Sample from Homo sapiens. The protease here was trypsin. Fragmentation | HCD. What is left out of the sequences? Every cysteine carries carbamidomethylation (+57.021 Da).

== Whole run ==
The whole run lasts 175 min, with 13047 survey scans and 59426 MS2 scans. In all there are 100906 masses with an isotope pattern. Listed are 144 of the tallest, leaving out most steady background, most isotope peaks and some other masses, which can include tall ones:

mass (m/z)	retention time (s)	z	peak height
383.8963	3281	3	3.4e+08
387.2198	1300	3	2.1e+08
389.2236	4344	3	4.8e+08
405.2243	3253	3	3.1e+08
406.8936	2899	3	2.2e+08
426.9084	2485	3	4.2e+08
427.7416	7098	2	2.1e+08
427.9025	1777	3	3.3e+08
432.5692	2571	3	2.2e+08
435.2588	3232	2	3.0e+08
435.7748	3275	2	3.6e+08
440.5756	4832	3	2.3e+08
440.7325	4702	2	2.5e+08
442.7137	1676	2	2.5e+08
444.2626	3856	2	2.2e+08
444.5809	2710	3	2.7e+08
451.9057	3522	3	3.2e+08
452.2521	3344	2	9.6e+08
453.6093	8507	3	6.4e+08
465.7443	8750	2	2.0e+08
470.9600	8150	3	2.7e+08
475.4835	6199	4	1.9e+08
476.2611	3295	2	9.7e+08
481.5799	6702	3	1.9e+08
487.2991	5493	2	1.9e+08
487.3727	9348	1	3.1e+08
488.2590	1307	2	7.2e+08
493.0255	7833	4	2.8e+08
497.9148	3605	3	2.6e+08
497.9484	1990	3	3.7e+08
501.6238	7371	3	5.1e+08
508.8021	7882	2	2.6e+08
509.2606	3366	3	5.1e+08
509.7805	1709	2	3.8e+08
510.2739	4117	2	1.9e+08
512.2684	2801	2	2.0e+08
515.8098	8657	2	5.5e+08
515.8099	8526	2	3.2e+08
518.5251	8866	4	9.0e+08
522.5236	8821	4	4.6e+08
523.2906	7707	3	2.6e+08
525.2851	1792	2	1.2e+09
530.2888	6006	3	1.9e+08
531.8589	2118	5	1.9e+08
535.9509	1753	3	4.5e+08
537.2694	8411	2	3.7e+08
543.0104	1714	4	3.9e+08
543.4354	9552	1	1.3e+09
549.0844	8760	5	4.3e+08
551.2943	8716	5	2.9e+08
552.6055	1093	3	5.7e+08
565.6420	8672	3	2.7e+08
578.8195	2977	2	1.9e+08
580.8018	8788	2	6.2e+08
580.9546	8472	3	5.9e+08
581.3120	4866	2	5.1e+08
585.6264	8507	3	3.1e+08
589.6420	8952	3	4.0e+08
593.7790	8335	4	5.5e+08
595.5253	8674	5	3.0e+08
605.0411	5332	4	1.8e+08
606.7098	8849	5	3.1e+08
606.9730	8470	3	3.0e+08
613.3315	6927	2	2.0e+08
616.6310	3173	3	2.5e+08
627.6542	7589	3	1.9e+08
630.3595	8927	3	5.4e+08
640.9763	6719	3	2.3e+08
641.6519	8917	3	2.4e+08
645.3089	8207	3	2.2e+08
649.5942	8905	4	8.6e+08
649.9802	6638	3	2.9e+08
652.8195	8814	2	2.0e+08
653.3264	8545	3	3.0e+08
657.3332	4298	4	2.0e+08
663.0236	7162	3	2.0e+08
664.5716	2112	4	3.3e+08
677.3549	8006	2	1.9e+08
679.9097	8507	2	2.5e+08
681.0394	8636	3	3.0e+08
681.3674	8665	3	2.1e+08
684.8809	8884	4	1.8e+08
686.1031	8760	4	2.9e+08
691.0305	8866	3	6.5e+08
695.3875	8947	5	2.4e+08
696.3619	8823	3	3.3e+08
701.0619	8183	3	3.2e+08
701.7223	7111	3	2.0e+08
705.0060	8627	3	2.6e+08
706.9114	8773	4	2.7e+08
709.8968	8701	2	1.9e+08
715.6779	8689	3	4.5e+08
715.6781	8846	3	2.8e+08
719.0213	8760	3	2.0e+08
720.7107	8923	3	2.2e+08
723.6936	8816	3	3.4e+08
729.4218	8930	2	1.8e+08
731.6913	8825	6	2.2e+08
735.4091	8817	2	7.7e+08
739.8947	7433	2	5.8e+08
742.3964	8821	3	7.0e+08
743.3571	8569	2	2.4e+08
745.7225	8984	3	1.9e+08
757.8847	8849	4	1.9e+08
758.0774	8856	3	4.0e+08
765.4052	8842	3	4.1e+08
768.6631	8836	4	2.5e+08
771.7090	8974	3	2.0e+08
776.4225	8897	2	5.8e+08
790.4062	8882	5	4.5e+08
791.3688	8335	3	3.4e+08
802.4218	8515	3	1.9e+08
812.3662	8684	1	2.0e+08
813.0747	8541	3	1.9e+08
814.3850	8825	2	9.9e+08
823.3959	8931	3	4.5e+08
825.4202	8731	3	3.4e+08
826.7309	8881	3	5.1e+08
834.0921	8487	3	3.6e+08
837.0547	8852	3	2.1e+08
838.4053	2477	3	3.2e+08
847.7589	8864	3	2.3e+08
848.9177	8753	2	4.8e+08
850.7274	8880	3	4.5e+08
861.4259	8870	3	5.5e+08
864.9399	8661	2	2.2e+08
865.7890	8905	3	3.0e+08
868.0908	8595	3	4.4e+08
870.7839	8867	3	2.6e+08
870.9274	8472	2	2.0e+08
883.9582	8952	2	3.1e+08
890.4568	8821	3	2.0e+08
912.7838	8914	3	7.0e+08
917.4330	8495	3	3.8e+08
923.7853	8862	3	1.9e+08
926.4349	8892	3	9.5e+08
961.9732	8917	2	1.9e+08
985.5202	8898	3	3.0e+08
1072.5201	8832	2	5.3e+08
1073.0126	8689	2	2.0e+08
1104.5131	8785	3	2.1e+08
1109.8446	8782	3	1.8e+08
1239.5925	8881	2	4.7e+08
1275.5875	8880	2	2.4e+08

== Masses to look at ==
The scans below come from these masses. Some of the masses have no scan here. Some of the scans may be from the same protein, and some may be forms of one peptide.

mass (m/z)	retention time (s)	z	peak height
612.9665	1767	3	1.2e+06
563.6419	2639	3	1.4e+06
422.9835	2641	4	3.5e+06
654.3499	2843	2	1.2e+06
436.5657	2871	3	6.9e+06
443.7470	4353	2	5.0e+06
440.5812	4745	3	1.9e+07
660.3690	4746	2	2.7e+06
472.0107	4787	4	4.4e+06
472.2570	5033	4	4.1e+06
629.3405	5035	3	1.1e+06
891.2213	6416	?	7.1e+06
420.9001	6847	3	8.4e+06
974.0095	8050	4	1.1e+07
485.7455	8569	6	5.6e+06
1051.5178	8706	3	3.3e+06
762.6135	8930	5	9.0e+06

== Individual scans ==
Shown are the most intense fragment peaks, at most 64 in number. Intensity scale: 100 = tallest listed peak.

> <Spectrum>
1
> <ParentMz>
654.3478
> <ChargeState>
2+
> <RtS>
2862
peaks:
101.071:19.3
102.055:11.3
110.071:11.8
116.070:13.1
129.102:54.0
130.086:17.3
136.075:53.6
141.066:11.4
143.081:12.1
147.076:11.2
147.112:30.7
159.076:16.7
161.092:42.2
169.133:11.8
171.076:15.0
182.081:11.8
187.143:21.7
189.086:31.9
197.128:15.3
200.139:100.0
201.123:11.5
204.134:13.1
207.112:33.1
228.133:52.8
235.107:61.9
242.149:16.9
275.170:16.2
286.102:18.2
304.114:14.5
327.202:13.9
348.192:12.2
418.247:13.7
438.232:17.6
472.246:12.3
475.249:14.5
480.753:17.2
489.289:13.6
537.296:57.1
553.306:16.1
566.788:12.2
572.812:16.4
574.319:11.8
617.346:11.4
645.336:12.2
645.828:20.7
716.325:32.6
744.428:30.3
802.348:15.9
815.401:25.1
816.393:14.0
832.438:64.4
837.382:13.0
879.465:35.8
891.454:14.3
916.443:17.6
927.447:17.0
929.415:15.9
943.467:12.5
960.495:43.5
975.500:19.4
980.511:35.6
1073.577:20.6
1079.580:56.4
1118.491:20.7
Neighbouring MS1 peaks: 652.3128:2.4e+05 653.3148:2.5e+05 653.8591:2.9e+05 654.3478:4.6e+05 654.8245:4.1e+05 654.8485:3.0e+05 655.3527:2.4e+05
Assigned peaks:
ion	m/z
y1	147.11
y3	489.29
y4	617.35
y6	832.44
y7	960.50
y7 2+	480.75
y8	1073.58
y8 2+	537.30
y9 2+	572.81
b2	235.11
b3	348.19
b8	975.50
y1-H2O	129.10
y1-NH3	130.09
y6-NH3	815.40
y7-NH3	943.47
y7-NH3 2+	472.25
a2	207.11
precursor-H2O 2+	645.34
precursor-NH3 2+	645.83
imm Q	101.07
imm Y	136.08
Best hit: YALQSQQRWK (near certain)
Protein: 3-ketoacyl-CoA thiolase, mitochondrial (ACAA2, P42765)

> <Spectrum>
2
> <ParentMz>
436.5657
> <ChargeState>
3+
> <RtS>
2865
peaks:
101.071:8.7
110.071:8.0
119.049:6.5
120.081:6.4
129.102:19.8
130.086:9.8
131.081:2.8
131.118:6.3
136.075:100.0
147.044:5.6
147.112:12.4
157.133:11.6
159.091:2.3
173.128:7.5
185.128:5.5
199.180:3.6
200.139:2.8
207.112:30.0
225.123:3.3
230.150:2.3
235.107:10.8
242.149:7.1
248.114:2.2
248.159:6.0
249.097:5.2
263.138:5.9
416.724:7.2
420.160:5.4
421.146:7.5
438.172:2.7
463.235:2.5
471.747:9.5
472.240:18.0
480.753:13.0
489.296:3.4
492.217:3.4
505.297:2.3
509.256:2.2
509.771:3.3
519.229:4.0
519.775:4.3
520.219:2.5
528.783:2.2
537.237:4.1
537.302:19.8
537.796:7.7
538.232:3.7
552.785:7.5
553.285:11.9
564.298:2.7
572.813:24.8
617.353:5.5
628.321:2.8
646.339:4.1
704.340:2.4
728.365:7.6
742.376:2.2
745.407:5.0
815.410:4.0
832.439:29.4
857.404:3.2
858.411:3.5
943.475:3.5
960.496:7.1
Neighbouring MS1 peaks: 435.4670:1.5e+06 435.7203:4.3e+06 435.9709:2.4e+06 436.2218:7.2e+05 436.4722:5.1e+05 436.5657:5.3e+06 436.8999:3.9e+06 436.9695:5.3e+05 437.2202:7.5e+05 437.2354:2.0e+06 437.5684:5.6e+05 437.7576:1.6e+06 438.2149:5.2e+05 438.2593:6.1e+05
The same neutral mass as scan 1, in a different charge state and at about the same time. The peaks in common include that scan's b2, y1, y3, y4, y6, y7, y7 2+ and y9 2+.
Assigned peaks:
ion	m/z
y1	147.11
y3	489.30
y4	617.35
y5	745.41
y6	832.44
y6 2+	416.72
y7	960.50
y7 2+	480.75
y9 2+	572.81
b2	235.11
y1-H2O	129.10
y1-NH3	130.09
y6-NH3	815.41
y7-NH3	943.48
y7-H2O 2+	471.75
y7-NH3 2+	472.24
y8-NH3 2+	528.78
y9-NH3 2+	564.30
a2	207.11
internal AL-CO	157.13
internal AL	185.13
internal LQ	242.15
imm Q	101.07
imm Y	136.08
imm W	159.09
Best hit: YALQSQQRWK (near certain)
Protein: 3-ketoacyl-CoA thiolase, mitochondrial (ACAA2, P42765)

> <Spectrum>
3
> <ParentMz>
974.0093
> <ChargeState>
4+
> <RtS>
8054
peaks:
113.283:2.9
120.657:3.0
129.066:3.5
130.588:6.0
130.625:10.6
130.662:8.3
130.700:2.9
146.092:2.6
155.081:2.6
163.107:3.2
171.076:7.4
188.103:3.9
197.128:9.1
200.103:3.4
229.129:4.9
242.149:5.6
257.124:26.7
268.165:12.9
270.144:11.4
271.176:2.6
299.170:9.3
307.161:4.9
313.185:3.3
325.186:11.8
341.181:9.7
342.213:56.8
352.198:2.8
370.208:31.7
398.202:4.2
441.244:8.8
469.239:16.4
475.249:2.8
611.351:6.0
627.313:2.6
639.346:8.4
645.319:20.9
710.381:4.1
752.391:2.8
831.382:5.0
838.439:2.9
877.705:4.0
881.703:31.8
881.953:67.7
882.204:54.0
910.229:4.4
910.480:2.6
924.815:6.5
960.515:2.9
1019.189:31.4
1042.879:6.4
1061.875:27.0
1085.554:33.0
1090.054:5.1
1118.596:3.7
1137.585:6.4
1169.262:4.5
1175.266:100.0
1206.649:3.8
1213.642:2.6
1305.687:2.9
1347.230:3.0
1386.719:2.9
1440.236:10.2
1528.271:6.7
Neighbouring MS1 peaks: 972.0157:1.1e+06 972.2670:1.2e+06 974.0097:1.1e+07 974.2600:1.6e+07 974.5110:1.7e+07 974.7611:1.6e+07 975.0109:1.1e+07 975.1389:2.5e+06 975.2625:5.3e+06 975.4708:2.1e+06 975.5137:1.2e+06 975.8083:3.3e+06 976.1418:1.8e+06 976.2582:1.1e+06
Assigned peaks: none made
Best hit: none found

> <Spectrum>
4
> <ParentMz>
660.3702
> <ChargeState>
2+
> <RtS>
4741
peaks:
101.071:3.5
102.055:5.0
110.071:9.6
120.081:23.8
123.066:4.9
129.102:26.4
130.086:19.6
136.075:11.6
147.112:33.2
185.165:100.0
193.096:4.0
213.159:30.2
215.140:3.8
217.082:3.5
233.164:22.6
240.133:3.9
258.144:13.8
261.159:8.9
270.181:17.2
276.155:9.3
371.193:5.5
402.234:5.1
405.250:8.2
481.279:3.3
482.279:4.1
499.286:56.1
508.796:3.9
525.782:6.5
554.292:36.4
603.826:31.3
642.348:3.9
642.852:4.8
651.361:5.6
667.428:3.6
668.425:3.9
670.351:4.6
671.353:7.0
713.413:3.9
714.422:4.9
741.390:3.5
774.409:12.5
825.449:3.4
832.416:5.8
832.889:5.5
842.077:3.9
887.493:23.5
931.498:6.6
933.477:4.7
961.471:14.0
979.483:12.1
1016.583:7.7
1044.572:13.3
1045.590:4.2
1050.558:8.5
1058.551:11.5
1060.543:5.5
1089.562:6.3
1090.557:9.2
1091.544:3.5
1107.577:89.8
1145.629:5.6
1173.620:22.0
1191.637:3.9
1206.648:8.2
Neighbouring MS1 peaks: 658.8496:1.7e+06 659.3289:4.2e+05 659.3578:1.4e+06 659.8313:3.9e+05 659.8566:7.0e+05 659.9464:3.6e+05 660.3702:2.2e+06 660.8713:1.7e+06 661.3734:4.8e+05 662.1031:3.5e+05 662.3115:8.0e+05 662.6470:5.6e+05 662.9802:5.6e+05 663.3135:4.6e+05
Assigned peaks:
ion	m/z
y1	147.11
y2	276.16
y6	774.41
y7	887.49
y8	1050.56
y8 2+	525.78
y9	1107.58
y9 2+	554.29
y10	1206.65
y10 2+	603.83
b2	213.16
b3	270.18
b8	931.50
b9	1044.57
b10	1173.62
y1-H2O	129.10
y1-NH3	130.09
y2-H2O	258.14
y9-H2O	1089.56
y9-NH3	1090.56
a2	185.17
a9	1016.58
a10	1145.63
precursor-H2O 2+	651.36
imm E	102.06
imm Y	136.08
Best hit: LVGYLDRNLEK (near certain)
Protein: Prosaposin (PSAP, P07602)

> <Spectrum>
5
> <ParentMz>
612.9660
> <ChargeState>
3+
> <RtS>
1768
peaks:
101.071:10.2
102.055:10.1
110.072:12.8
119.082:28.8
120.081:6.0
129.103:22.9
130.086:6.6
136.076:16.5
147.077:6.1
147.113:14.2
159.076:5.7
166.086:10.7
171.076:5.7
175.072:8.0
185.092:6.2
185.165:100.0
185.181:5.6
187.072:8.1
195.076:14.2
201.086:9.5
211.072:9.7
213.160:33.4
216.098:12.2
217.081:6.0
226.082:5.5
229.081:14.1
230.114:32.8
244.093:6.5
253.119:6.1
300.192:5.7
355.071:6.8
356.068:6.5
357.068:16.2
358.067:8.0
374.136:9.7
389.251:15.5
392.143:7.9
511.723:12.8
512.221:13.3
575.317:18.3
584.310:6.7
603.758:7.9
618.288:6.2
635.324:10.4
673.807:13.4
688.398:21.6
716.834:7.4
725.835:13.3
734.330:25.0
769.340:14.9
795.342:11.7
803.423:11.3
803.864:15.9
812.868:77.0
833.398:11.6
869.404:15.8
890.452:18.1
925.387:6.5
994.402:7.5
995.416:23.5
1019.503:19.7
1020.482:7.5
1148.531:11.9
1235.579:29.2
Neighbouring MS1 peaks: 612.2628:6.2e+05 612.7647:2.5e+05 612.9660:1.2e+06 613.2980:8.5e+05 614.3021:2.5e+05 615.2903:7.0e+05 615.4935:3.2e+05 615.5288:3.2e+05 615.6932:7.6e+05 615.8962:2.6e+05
Assigned peaks:
ion	m/z
y1	147.11
y4	389.25
y6	575.32
y7	688.40
y8	803.42
y9	890.45
y10	1019.50
y11	1148.53
y12	1235.58
y12 2+	618.29
y14 2+	725.84
y15 2+	769.34
y16 2+	812.87
y17 2+	869.40
b2	213.16
b3	300.19
y1-H2O	129.10
y1-NH3	130.09
y13-NH3 2+	673.81
y14-H2O 2+	716.83
y16-H2O 2+	803.86
b6-H2O	584.31
a2	185.17
internal SS-CO	147.08
internal GE-CO	159.08
internal SS	175.07
internal GE	187.07
internal SQ	216.10
internal SE	217.08
internal GEG-H2O	226.08
internal GEG	244.09
imm Q	101.07
imm E	102.06
Best hit: VLSSSQSEESDLGEGGKK (near certain)
Protein: DCC-interacting protein 13-alpha (APPL1, Q9UKG1)

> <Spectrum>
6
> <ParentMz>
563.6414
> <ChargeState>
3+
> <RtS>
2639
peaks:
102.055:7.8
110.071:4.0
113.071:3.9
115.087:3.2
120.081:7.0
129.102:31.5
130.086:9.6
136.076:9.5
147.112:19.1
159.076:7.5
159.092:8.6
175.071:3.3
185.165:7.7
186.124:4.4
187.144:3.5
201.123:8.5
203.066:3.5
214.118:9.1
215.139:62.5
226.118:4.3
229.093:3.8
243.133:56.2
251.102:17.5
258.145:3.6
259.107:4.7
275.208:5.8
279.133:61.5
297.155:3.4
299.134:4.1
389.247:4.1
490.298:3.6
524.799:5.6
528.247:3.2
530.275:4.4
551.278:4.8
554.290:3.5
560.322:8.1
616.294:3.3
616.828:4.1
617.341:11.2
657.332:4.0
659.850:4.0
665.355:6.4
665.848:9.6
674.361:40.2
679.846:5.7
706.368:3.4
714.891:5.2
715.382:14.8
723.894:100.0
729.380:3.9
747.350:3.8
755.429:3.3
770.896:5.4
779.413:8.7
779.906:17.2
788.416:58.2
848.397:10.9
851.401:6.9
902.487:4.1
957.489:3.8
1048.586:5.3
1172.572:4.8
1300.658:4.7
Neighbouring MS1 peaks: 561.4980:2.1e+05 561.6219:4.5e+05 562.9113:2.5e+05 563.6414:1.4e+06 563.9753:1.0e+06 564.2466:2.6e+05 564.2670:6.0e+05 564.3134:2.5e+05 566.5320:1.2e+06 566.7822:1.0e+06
Assigned peaks:
ion	m/z
y1	147.11
y2	275.21
y3	389.25
y4	490.30
y9	1048.59
y9 2+	524.80
y10 2+	560.32
y11 2+	617.34
y12 2+	674.36
y13 2+	723.89
y14 2+	788.42
b2	243.13
b12	1300.66
y1-H2O	129.10
y1-NH3	130.09
y12-H2O 2+	665.36
y12-NH3 2+	665.85
y13-H2O 2+	714.89
y13-NH3 2+	715.38
y14-H2O 2+	779.41
y14-NH3 2+	779.91
a2	215.14
internal VN-CO	186.12
internal VN	214.12
internal NN	229.09
imm E	102.06
Best hit: IEVNNATARVMTNKK (near certain)
Protein: RNA binding protein fox-1 homolog 1 (RBFOX1, Q9NWB1) (or a close relative)

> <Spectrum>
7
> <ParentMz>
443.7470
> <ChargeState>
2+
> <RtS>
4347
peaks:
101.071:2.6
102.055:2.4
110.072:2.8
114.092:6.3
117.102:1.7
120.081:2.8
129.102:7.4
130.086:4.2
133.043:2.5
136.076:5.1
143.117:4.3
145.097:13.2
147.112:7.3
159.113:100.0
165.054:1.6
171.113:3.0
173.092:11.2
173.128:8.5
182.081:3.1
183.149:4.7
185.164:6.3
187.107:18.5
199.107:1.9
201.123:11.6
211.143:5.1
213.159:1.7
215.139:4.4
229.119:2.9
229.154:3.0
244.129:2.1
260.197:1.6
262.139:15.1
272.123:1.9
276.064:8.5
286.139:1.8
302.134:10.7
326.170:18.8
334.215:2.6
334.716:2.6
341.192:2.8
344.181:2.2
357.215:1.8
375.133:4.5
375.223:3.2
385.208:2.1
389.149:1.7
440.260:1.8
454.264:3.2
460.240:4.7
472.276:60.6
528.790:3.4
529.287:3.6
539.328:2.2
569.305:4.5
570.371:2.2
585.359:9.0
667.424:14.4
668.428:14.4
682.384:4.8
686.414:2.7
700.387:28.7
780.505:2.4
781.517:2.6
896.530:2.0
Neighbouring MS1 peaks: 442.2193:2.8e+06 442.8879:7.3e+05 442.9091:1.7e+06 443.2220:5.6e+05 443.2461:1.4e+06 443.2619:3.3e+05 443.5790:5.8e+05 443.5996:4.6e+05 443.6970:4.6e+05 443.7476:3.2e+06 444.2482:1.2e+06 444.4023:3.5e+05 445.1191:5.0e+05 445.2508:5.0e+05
Assigned peaks:
ion	m/z
y1	147.11
y2	262.14
y3	375.22
y5	585.36
b2	173.09
b3	302.13
y1-H2O	129.10
y1-NH3	130.09
y2-H2O	244.13
y3-H2O	357.22
a2	145.10
imm E	102.06
Best hit: TAEPLLDK (likely); TAELPLDK (long shot)
Protein: Metal-response element-binding transcription factor 2 (MTF2, Q9Y483), if the peptide is right

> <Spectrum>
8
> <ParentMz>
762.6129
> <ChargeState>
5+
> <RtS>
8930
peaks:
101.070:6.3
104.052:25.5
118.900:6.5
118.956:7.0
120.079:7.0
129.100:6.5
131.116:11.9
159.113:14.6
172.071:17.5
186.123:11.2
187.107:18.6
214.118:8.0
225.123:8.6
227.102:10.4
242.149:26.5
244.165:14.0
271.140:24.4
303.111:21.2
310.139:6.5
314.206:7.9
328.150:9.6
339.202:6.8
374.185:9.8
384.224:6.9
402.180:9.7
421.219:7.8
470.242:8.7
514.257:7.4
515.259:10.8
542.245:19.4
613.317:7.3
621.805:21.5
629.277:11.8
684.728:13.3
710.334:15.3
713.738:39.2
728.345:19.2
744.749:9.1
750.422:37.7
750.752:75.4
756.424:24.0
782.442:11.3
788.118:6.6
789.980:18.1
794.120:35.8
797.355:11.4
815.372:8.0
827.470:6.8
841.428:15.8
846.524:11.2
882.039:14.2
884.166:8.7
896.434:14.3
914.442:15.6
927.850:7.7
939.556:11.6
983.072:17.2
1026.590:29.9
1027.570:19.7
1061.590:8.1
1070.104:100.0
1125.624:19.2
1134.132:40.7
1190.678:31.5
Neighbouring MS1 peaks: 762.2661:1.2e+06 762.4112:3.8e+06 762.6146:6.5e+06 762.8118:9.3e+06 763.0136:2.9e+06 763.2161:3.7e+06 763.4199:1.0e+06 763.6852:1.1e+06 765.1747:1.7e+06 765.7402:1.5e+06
Assigned peaks:
ion	m/z
y2	244.17
y14 2+	789.98
y15 2+	846.52
y16 2+	882.04
y17 2+	939.56
y18 2+	983.07
y19 2+	1026.59
y19 3+	684.73
y20 2+	1070.10
y20 3+	713.74
y21 2+	1134.13
y21 3+	756.42
y22 2+	1190.68
y22 3+	794.12
y25 3+	884.17
y26 3+	927.85
y29 3+	1027.57
b2	187.11
b6	613.32
b7	728.35
b8	815.37
b9	914.44
y1-H2O	129.10
y20-NH3 2+	1061.59
y21-NH3 2+	1125.62
b7-H2O	710.33
b9-H2O	896.43
a2	159.11
internal GN	172.07
internal NV-CO	186.12
internal NV	214.12
internal PE	227.10
internal LQ	242.15
internal GNV	271.14
internal MGN	303.11
internal PET-H2O	310.14
internal PET	328.15
internal GNVL	384.22
internal MGNV	402.18
internal PETVD	542.25
internal PETVDS	629.28
imm Q	101.07
imm M	104.05
Best hit: VSPETVDSVIMGNVLQSSSDAIYLARHVGLRVGIPK as its M+1 isotope (very likely); VSPETVDSVIMGN(deam)VLQSSSDAIYLARHVGLRVGIPK (long shot)
Protein: 3-ketoacyl-CoA thiolase, mitochondrial (ACAA2, P42765)

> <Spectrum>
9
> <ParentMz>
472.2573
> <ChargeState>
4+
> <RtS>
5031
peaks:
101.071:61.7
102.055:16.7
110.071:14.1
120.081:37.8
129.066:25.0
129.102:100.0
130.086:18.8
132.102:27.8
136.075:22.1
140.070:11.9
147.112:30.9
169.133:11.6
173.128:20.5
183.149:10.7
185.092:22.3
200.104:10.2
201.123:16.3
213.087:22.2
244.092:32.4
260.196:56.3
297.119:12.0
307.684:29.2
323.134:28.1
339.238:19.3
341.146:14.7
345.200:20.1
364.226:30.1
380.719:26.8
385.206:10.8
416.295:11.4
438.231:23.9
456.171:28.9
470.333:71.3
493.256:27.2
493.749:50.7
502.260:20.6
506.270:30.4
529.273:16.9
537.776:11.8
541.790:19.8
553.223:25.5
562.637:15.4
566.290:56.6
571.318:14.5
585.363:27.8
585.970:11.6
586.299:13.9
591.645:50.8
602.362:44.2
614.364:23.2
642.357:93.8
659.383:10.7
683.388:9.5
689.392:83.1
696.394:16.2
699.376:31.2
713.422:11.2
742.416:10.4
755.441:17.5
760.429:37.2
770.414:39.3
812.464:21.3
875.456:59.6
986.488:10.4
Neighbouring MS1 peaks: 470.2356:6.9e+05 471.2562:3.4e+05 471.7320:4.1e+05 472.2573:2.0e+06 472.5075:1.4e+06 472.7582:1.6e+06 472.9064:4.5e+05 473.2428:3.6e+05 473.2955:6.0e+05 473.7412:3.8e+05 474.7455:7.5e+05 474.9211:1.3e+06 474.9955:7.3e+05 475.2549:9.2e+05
Assigned peaks:
ion	m/z
y1	147.11
y2	260.20
y3	416.30
y5	602.36
y6	689.39
y6 2+	345.20
y7	760.43
y7 2+	380.72
y8	875.46
y8 2+	438.23
y9 2+	502.26
y10 2+	537.78
y11 2+	566.29
y16 3+	562.64
y17 3+	591.65
b2	201.12
b5	571.32
b6	642.36
b7	755.44
b8	812.46
y1-H2O	129.10
y1-NH3	130.09
y7-H2O	742.42
y9-NH3	986.49
y9-H2O 2+	493.26
y9-NH3 2+	493.75
a2	173.13
a6	614.36
internal GA	129.07
internal AQ	200.10
internal QN(deam)	244.09
imm Q	101.07
imm E	102.06
Best hit: LSVRDALGAQN(deam)ASGERIK (near certain)
Protein: Asparaginyl-tRNA synthetase (NARS2, Q96I59)

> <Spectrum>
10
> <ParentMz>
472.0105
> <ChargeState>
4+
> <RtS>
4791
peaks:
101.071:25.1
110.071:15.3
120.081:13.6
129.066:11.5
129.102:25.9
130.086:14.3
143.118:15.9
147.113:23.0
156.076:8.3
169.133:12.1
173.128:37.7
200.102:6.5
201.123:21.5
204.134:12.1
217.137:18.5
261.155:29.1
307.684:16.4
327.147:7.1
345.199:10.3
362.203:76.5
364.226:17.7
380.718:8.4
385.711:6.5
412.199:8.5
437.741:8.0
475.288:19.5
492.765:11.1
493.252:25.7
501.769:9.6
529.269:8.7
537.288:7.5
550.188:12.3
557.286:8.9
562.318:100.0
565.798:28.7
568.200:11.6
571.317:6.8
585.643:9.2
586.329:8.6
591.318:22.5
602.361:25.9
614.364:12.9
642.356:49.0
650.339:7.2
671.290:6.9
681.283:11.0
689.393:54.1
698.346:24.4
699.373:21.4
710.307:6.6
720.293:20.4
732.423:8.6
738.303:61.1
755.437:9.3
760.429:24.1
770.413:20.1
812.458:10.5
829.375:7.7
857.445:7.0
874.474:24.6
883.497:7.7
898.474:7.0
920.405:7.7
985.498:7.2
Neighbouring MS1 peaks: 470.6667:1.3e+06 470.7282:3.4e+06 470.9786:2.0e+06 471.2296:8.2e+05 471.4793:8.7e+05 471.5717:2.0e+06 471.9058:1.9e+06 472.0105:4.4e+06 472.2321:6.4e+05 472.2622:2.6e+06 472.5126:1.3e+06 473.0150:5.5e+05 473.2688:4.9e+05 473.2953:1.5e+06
Compared with scan 9, this peptide measures about 0.99 Da lighter. The peaks in common include scan 9's b7, b8, y1, y5, y6, y6 2+, y7 and y7 2+. Moved by the same mass, divided by the ion's charge: that scan's y8 to 874.47, y8 2+ to 437.74, y9 2+ to 501.77, y10 2+ to 537.29, y11 2+ to 565.80.
Assigned peaks:
ion	m/z
y1	147.11
y5	602.36
y6	689.39
y6 2+	345.20
y7	760.43
y7 2+	380.72
y8	874.47
y8 2+	437.74
y9 2+	501.77
y10 2+	537.29
y11 2+	565.80
y17 3+	591.32
b2	201.12
b5	571.32
b6	642.36
b7	755.44
b8	812.46
b9	883.50
y1-H2O	129.10
y1-NH3	130.09
y8-NH3	857.45
y9-NH3	985.50
y9-H2O 2+	492.77
y9-NH3 2+	493.25
y11-NH3 2+	557.29
a2	173.13
a6	614.36
internal GA	129.07
internal AQ	200.10
imm Q	101.07
Best hit: LSVRDALGAQNASGERIK (near certain)
Protein: Asparaginyl-tRNA synthetase (NARS2, Q96I59)
Further peaks fit a co-eluting peptide: EDHEGLGISITGGK/3 at m/z 471.57, with y2 204.13, y3 261.16, y4 362.20, y5 475.29, y6 562.32, b5 568.20, b6 681.28, y8 732.42, b7 738.30

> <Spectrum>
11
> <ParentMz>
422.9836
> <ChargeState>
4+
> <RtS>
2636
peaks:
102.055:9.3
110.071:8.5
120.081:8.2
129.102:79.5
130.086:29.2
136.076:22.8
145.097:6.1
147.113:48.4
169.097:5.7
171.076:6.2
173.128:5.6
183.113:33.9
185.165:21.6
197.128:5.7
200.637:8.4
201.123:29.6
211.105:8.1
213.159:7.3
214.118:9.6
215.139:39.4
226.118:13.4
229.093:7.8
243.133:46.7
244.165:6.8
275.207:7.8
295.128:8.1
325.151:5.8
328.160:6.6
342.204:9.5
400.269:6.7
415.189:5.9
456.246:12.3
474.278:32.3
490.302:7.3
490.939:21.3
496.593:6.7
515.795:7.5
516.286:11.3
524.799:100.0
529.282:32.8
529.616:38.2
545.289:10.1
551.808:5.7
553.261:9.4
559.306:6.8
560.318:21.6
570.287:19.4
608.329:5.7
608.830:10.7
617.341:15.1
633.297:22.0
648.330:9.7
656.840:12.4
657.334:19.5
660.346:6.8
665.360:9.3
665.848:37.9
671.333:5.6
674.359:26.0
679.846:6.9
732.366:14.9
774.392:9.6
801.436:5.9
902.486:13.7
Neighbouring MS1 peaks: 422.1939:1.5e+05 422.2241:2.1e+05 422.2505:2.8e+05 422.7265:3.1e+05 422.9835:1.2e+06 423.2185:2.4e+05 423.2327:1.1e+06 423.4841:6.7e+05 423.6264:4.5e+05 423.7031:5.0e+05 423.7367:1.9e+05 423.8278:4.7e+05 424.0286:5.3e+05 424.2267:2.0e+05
The same neutral mass as scan 6, at another charge and at about the same time. Recurring here: that scan's b2, y1, y2, y4, y9 2+, y10 2+, y11 2+ and y12 2+.
Assigned peaks:
ion	m/z
y1	147.11
y2	275.21
y4	490.30
y8 2+	474.28
y9 2+	524.80
y10 2+	560.32
y11 2+	617.34
y12 2+	674.36
b2	243.13
b3	342.20
b4	456.25
b5	570.29
y1-H2O	129.10
y1-NH3	130.09
y9-H2O 2+	515.80
y9-NH3 2+	516.29
y10-NH3 2+	551.81
y11-H2O 2+	608.33
y11-NH3 2+	608.83
y12-H2O 2+	665.36
y12-NH3 2+	665.85
b5-NH3	553.26
a2	215.14
internal VN	214.12
internal NN	229.09
internal VNN	328.16
imm E	102.06
Best hit: IEVNNATARVMTNKK (near certain)
Protein: RNA binding protein fox-1 homolog 1 (RBFOX1, Q9NWB1) (or a close relative)

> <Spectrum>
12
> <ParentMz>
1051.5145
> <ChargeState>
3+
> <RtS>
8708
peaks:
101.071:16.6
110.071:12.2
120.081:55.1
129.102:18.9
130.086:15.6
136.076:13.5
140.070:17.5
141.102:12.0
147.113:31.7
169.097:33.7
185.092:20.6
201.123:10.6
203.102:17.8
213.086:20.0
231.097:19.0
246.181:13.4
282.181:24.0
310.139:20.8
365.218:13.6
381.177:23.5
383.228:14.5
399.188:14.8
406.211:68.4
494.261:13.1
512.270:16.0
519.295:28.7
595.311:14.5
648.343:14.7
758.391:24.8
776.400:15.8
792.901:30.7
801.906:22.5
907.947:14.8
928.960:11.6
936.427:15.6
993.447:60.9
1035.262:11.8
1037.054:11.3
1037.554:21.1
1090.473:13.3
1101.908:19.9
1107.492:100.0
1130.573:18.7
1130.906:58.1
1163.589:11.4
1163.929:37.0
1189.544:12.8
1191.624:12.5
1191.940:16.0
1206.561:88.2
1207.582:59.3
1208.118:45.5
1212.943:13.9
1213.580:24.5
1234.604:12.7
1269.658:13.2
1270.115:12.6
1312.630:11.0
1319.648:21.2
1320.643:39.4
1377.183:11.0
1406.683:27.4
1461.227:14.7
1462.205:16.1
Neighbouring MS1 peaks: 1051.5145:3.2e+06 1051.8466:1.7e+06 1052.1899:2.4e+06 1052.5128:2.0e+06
Assigned peaks:
ion	m/z
y1	147.11
y2	246.18
y3	406.21
y4	519.30
y5	648.34
y6	776.40
y7	936.43
y8	993.45
y9	1107.49
y10	1206.56
y11	1319.65
y12	1406.68
y21 2+	1213.58
y22 2+	1270.12
y23 2+	1320.64
y24 2+	1377.18
y26 2+	1461.23
b2	231.10
b4	399.19
b5	512.27
b11	1269.66
y1-H2O	129.10
y1-NH3	130.09
y6-H2O	758.39
y9-NH3	1090.47
y10-NH3	1189.54
b2-H2O	213.09
b3-H2O	310.14
b4-H2O	381.18
b5-H2O	494.26
b6-H2O	595.31
b17-H2O 2+	907.95
a2	203.10
internal PA-CO	141.10
internal PA	169.10
internal SI	201.12
internal PAL	282.18
internal TPAL	383.23
imm Q	101.07
imm F	120.08
Best hit: ETPALTINRLCGSGFQSIVNGCQEICVK as its M+1 isotope (near certain)
Protein: 3-ketoacyl-CoA thiolase, mitochondrial (ACAA2, P42765)

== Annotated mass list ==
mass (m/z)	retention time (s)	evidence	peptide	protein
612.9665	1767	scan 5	VLSSSQSEESDLGEGGKK	APPL1
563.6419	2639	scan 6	IEVNNATARVMTNKK	RBFOX1 (or a close relative)
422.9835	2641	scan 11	IEVNNATARVMTNKK	RBFOX1 (or a close relative)
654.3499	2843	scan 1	YALQSQQRWK	ACAA2
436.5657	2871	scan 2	YALQSQQRWK	ACAA2
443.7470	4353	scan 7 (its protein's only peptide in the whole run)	TAEPLLDK (uncertain)	MTF2, if the peptide is right (rests on one peptide)
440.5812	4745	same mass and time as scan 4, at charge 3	LVGYLDRNLEK	PSAP
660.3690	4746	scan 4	LVGYLDRNLEK	PSAP
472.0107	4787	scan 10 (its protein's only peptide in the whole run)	LSVRDALGAQNASGERIK	NARS2 (rests on one peptide)
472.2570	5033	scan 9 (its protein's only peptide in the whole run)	LSVRDALGAQN(deam)ASGERIK	NARS2 (rests on one peptide)
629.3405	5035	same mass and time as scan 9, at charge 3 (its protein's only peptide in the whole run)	LSVRDALGAQN(deam)ASGERIK	NARS2 (rests on one peptide)
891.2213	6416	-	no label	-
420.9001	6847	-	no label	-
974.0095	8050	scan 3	no label	-
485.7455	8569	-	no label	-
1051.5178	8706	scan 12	ETPALTINRLCGSGFQSIVNGCQEICVK as its M+1 isotope	ACAA2
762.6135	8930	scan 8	VSPETVDSVIMGNVLQSSSDAIYLARHVGLRVGIPK as its M+1 isotope	ACAA2

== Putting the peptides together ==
- Scans 1, 2, 8 and 12: 3 peptides of 3-ketoacyl-CoA thiolase, mitochondrial (ACAA2, P42765). These scans cover residues 46-109 and 182-191 of its 397 residues.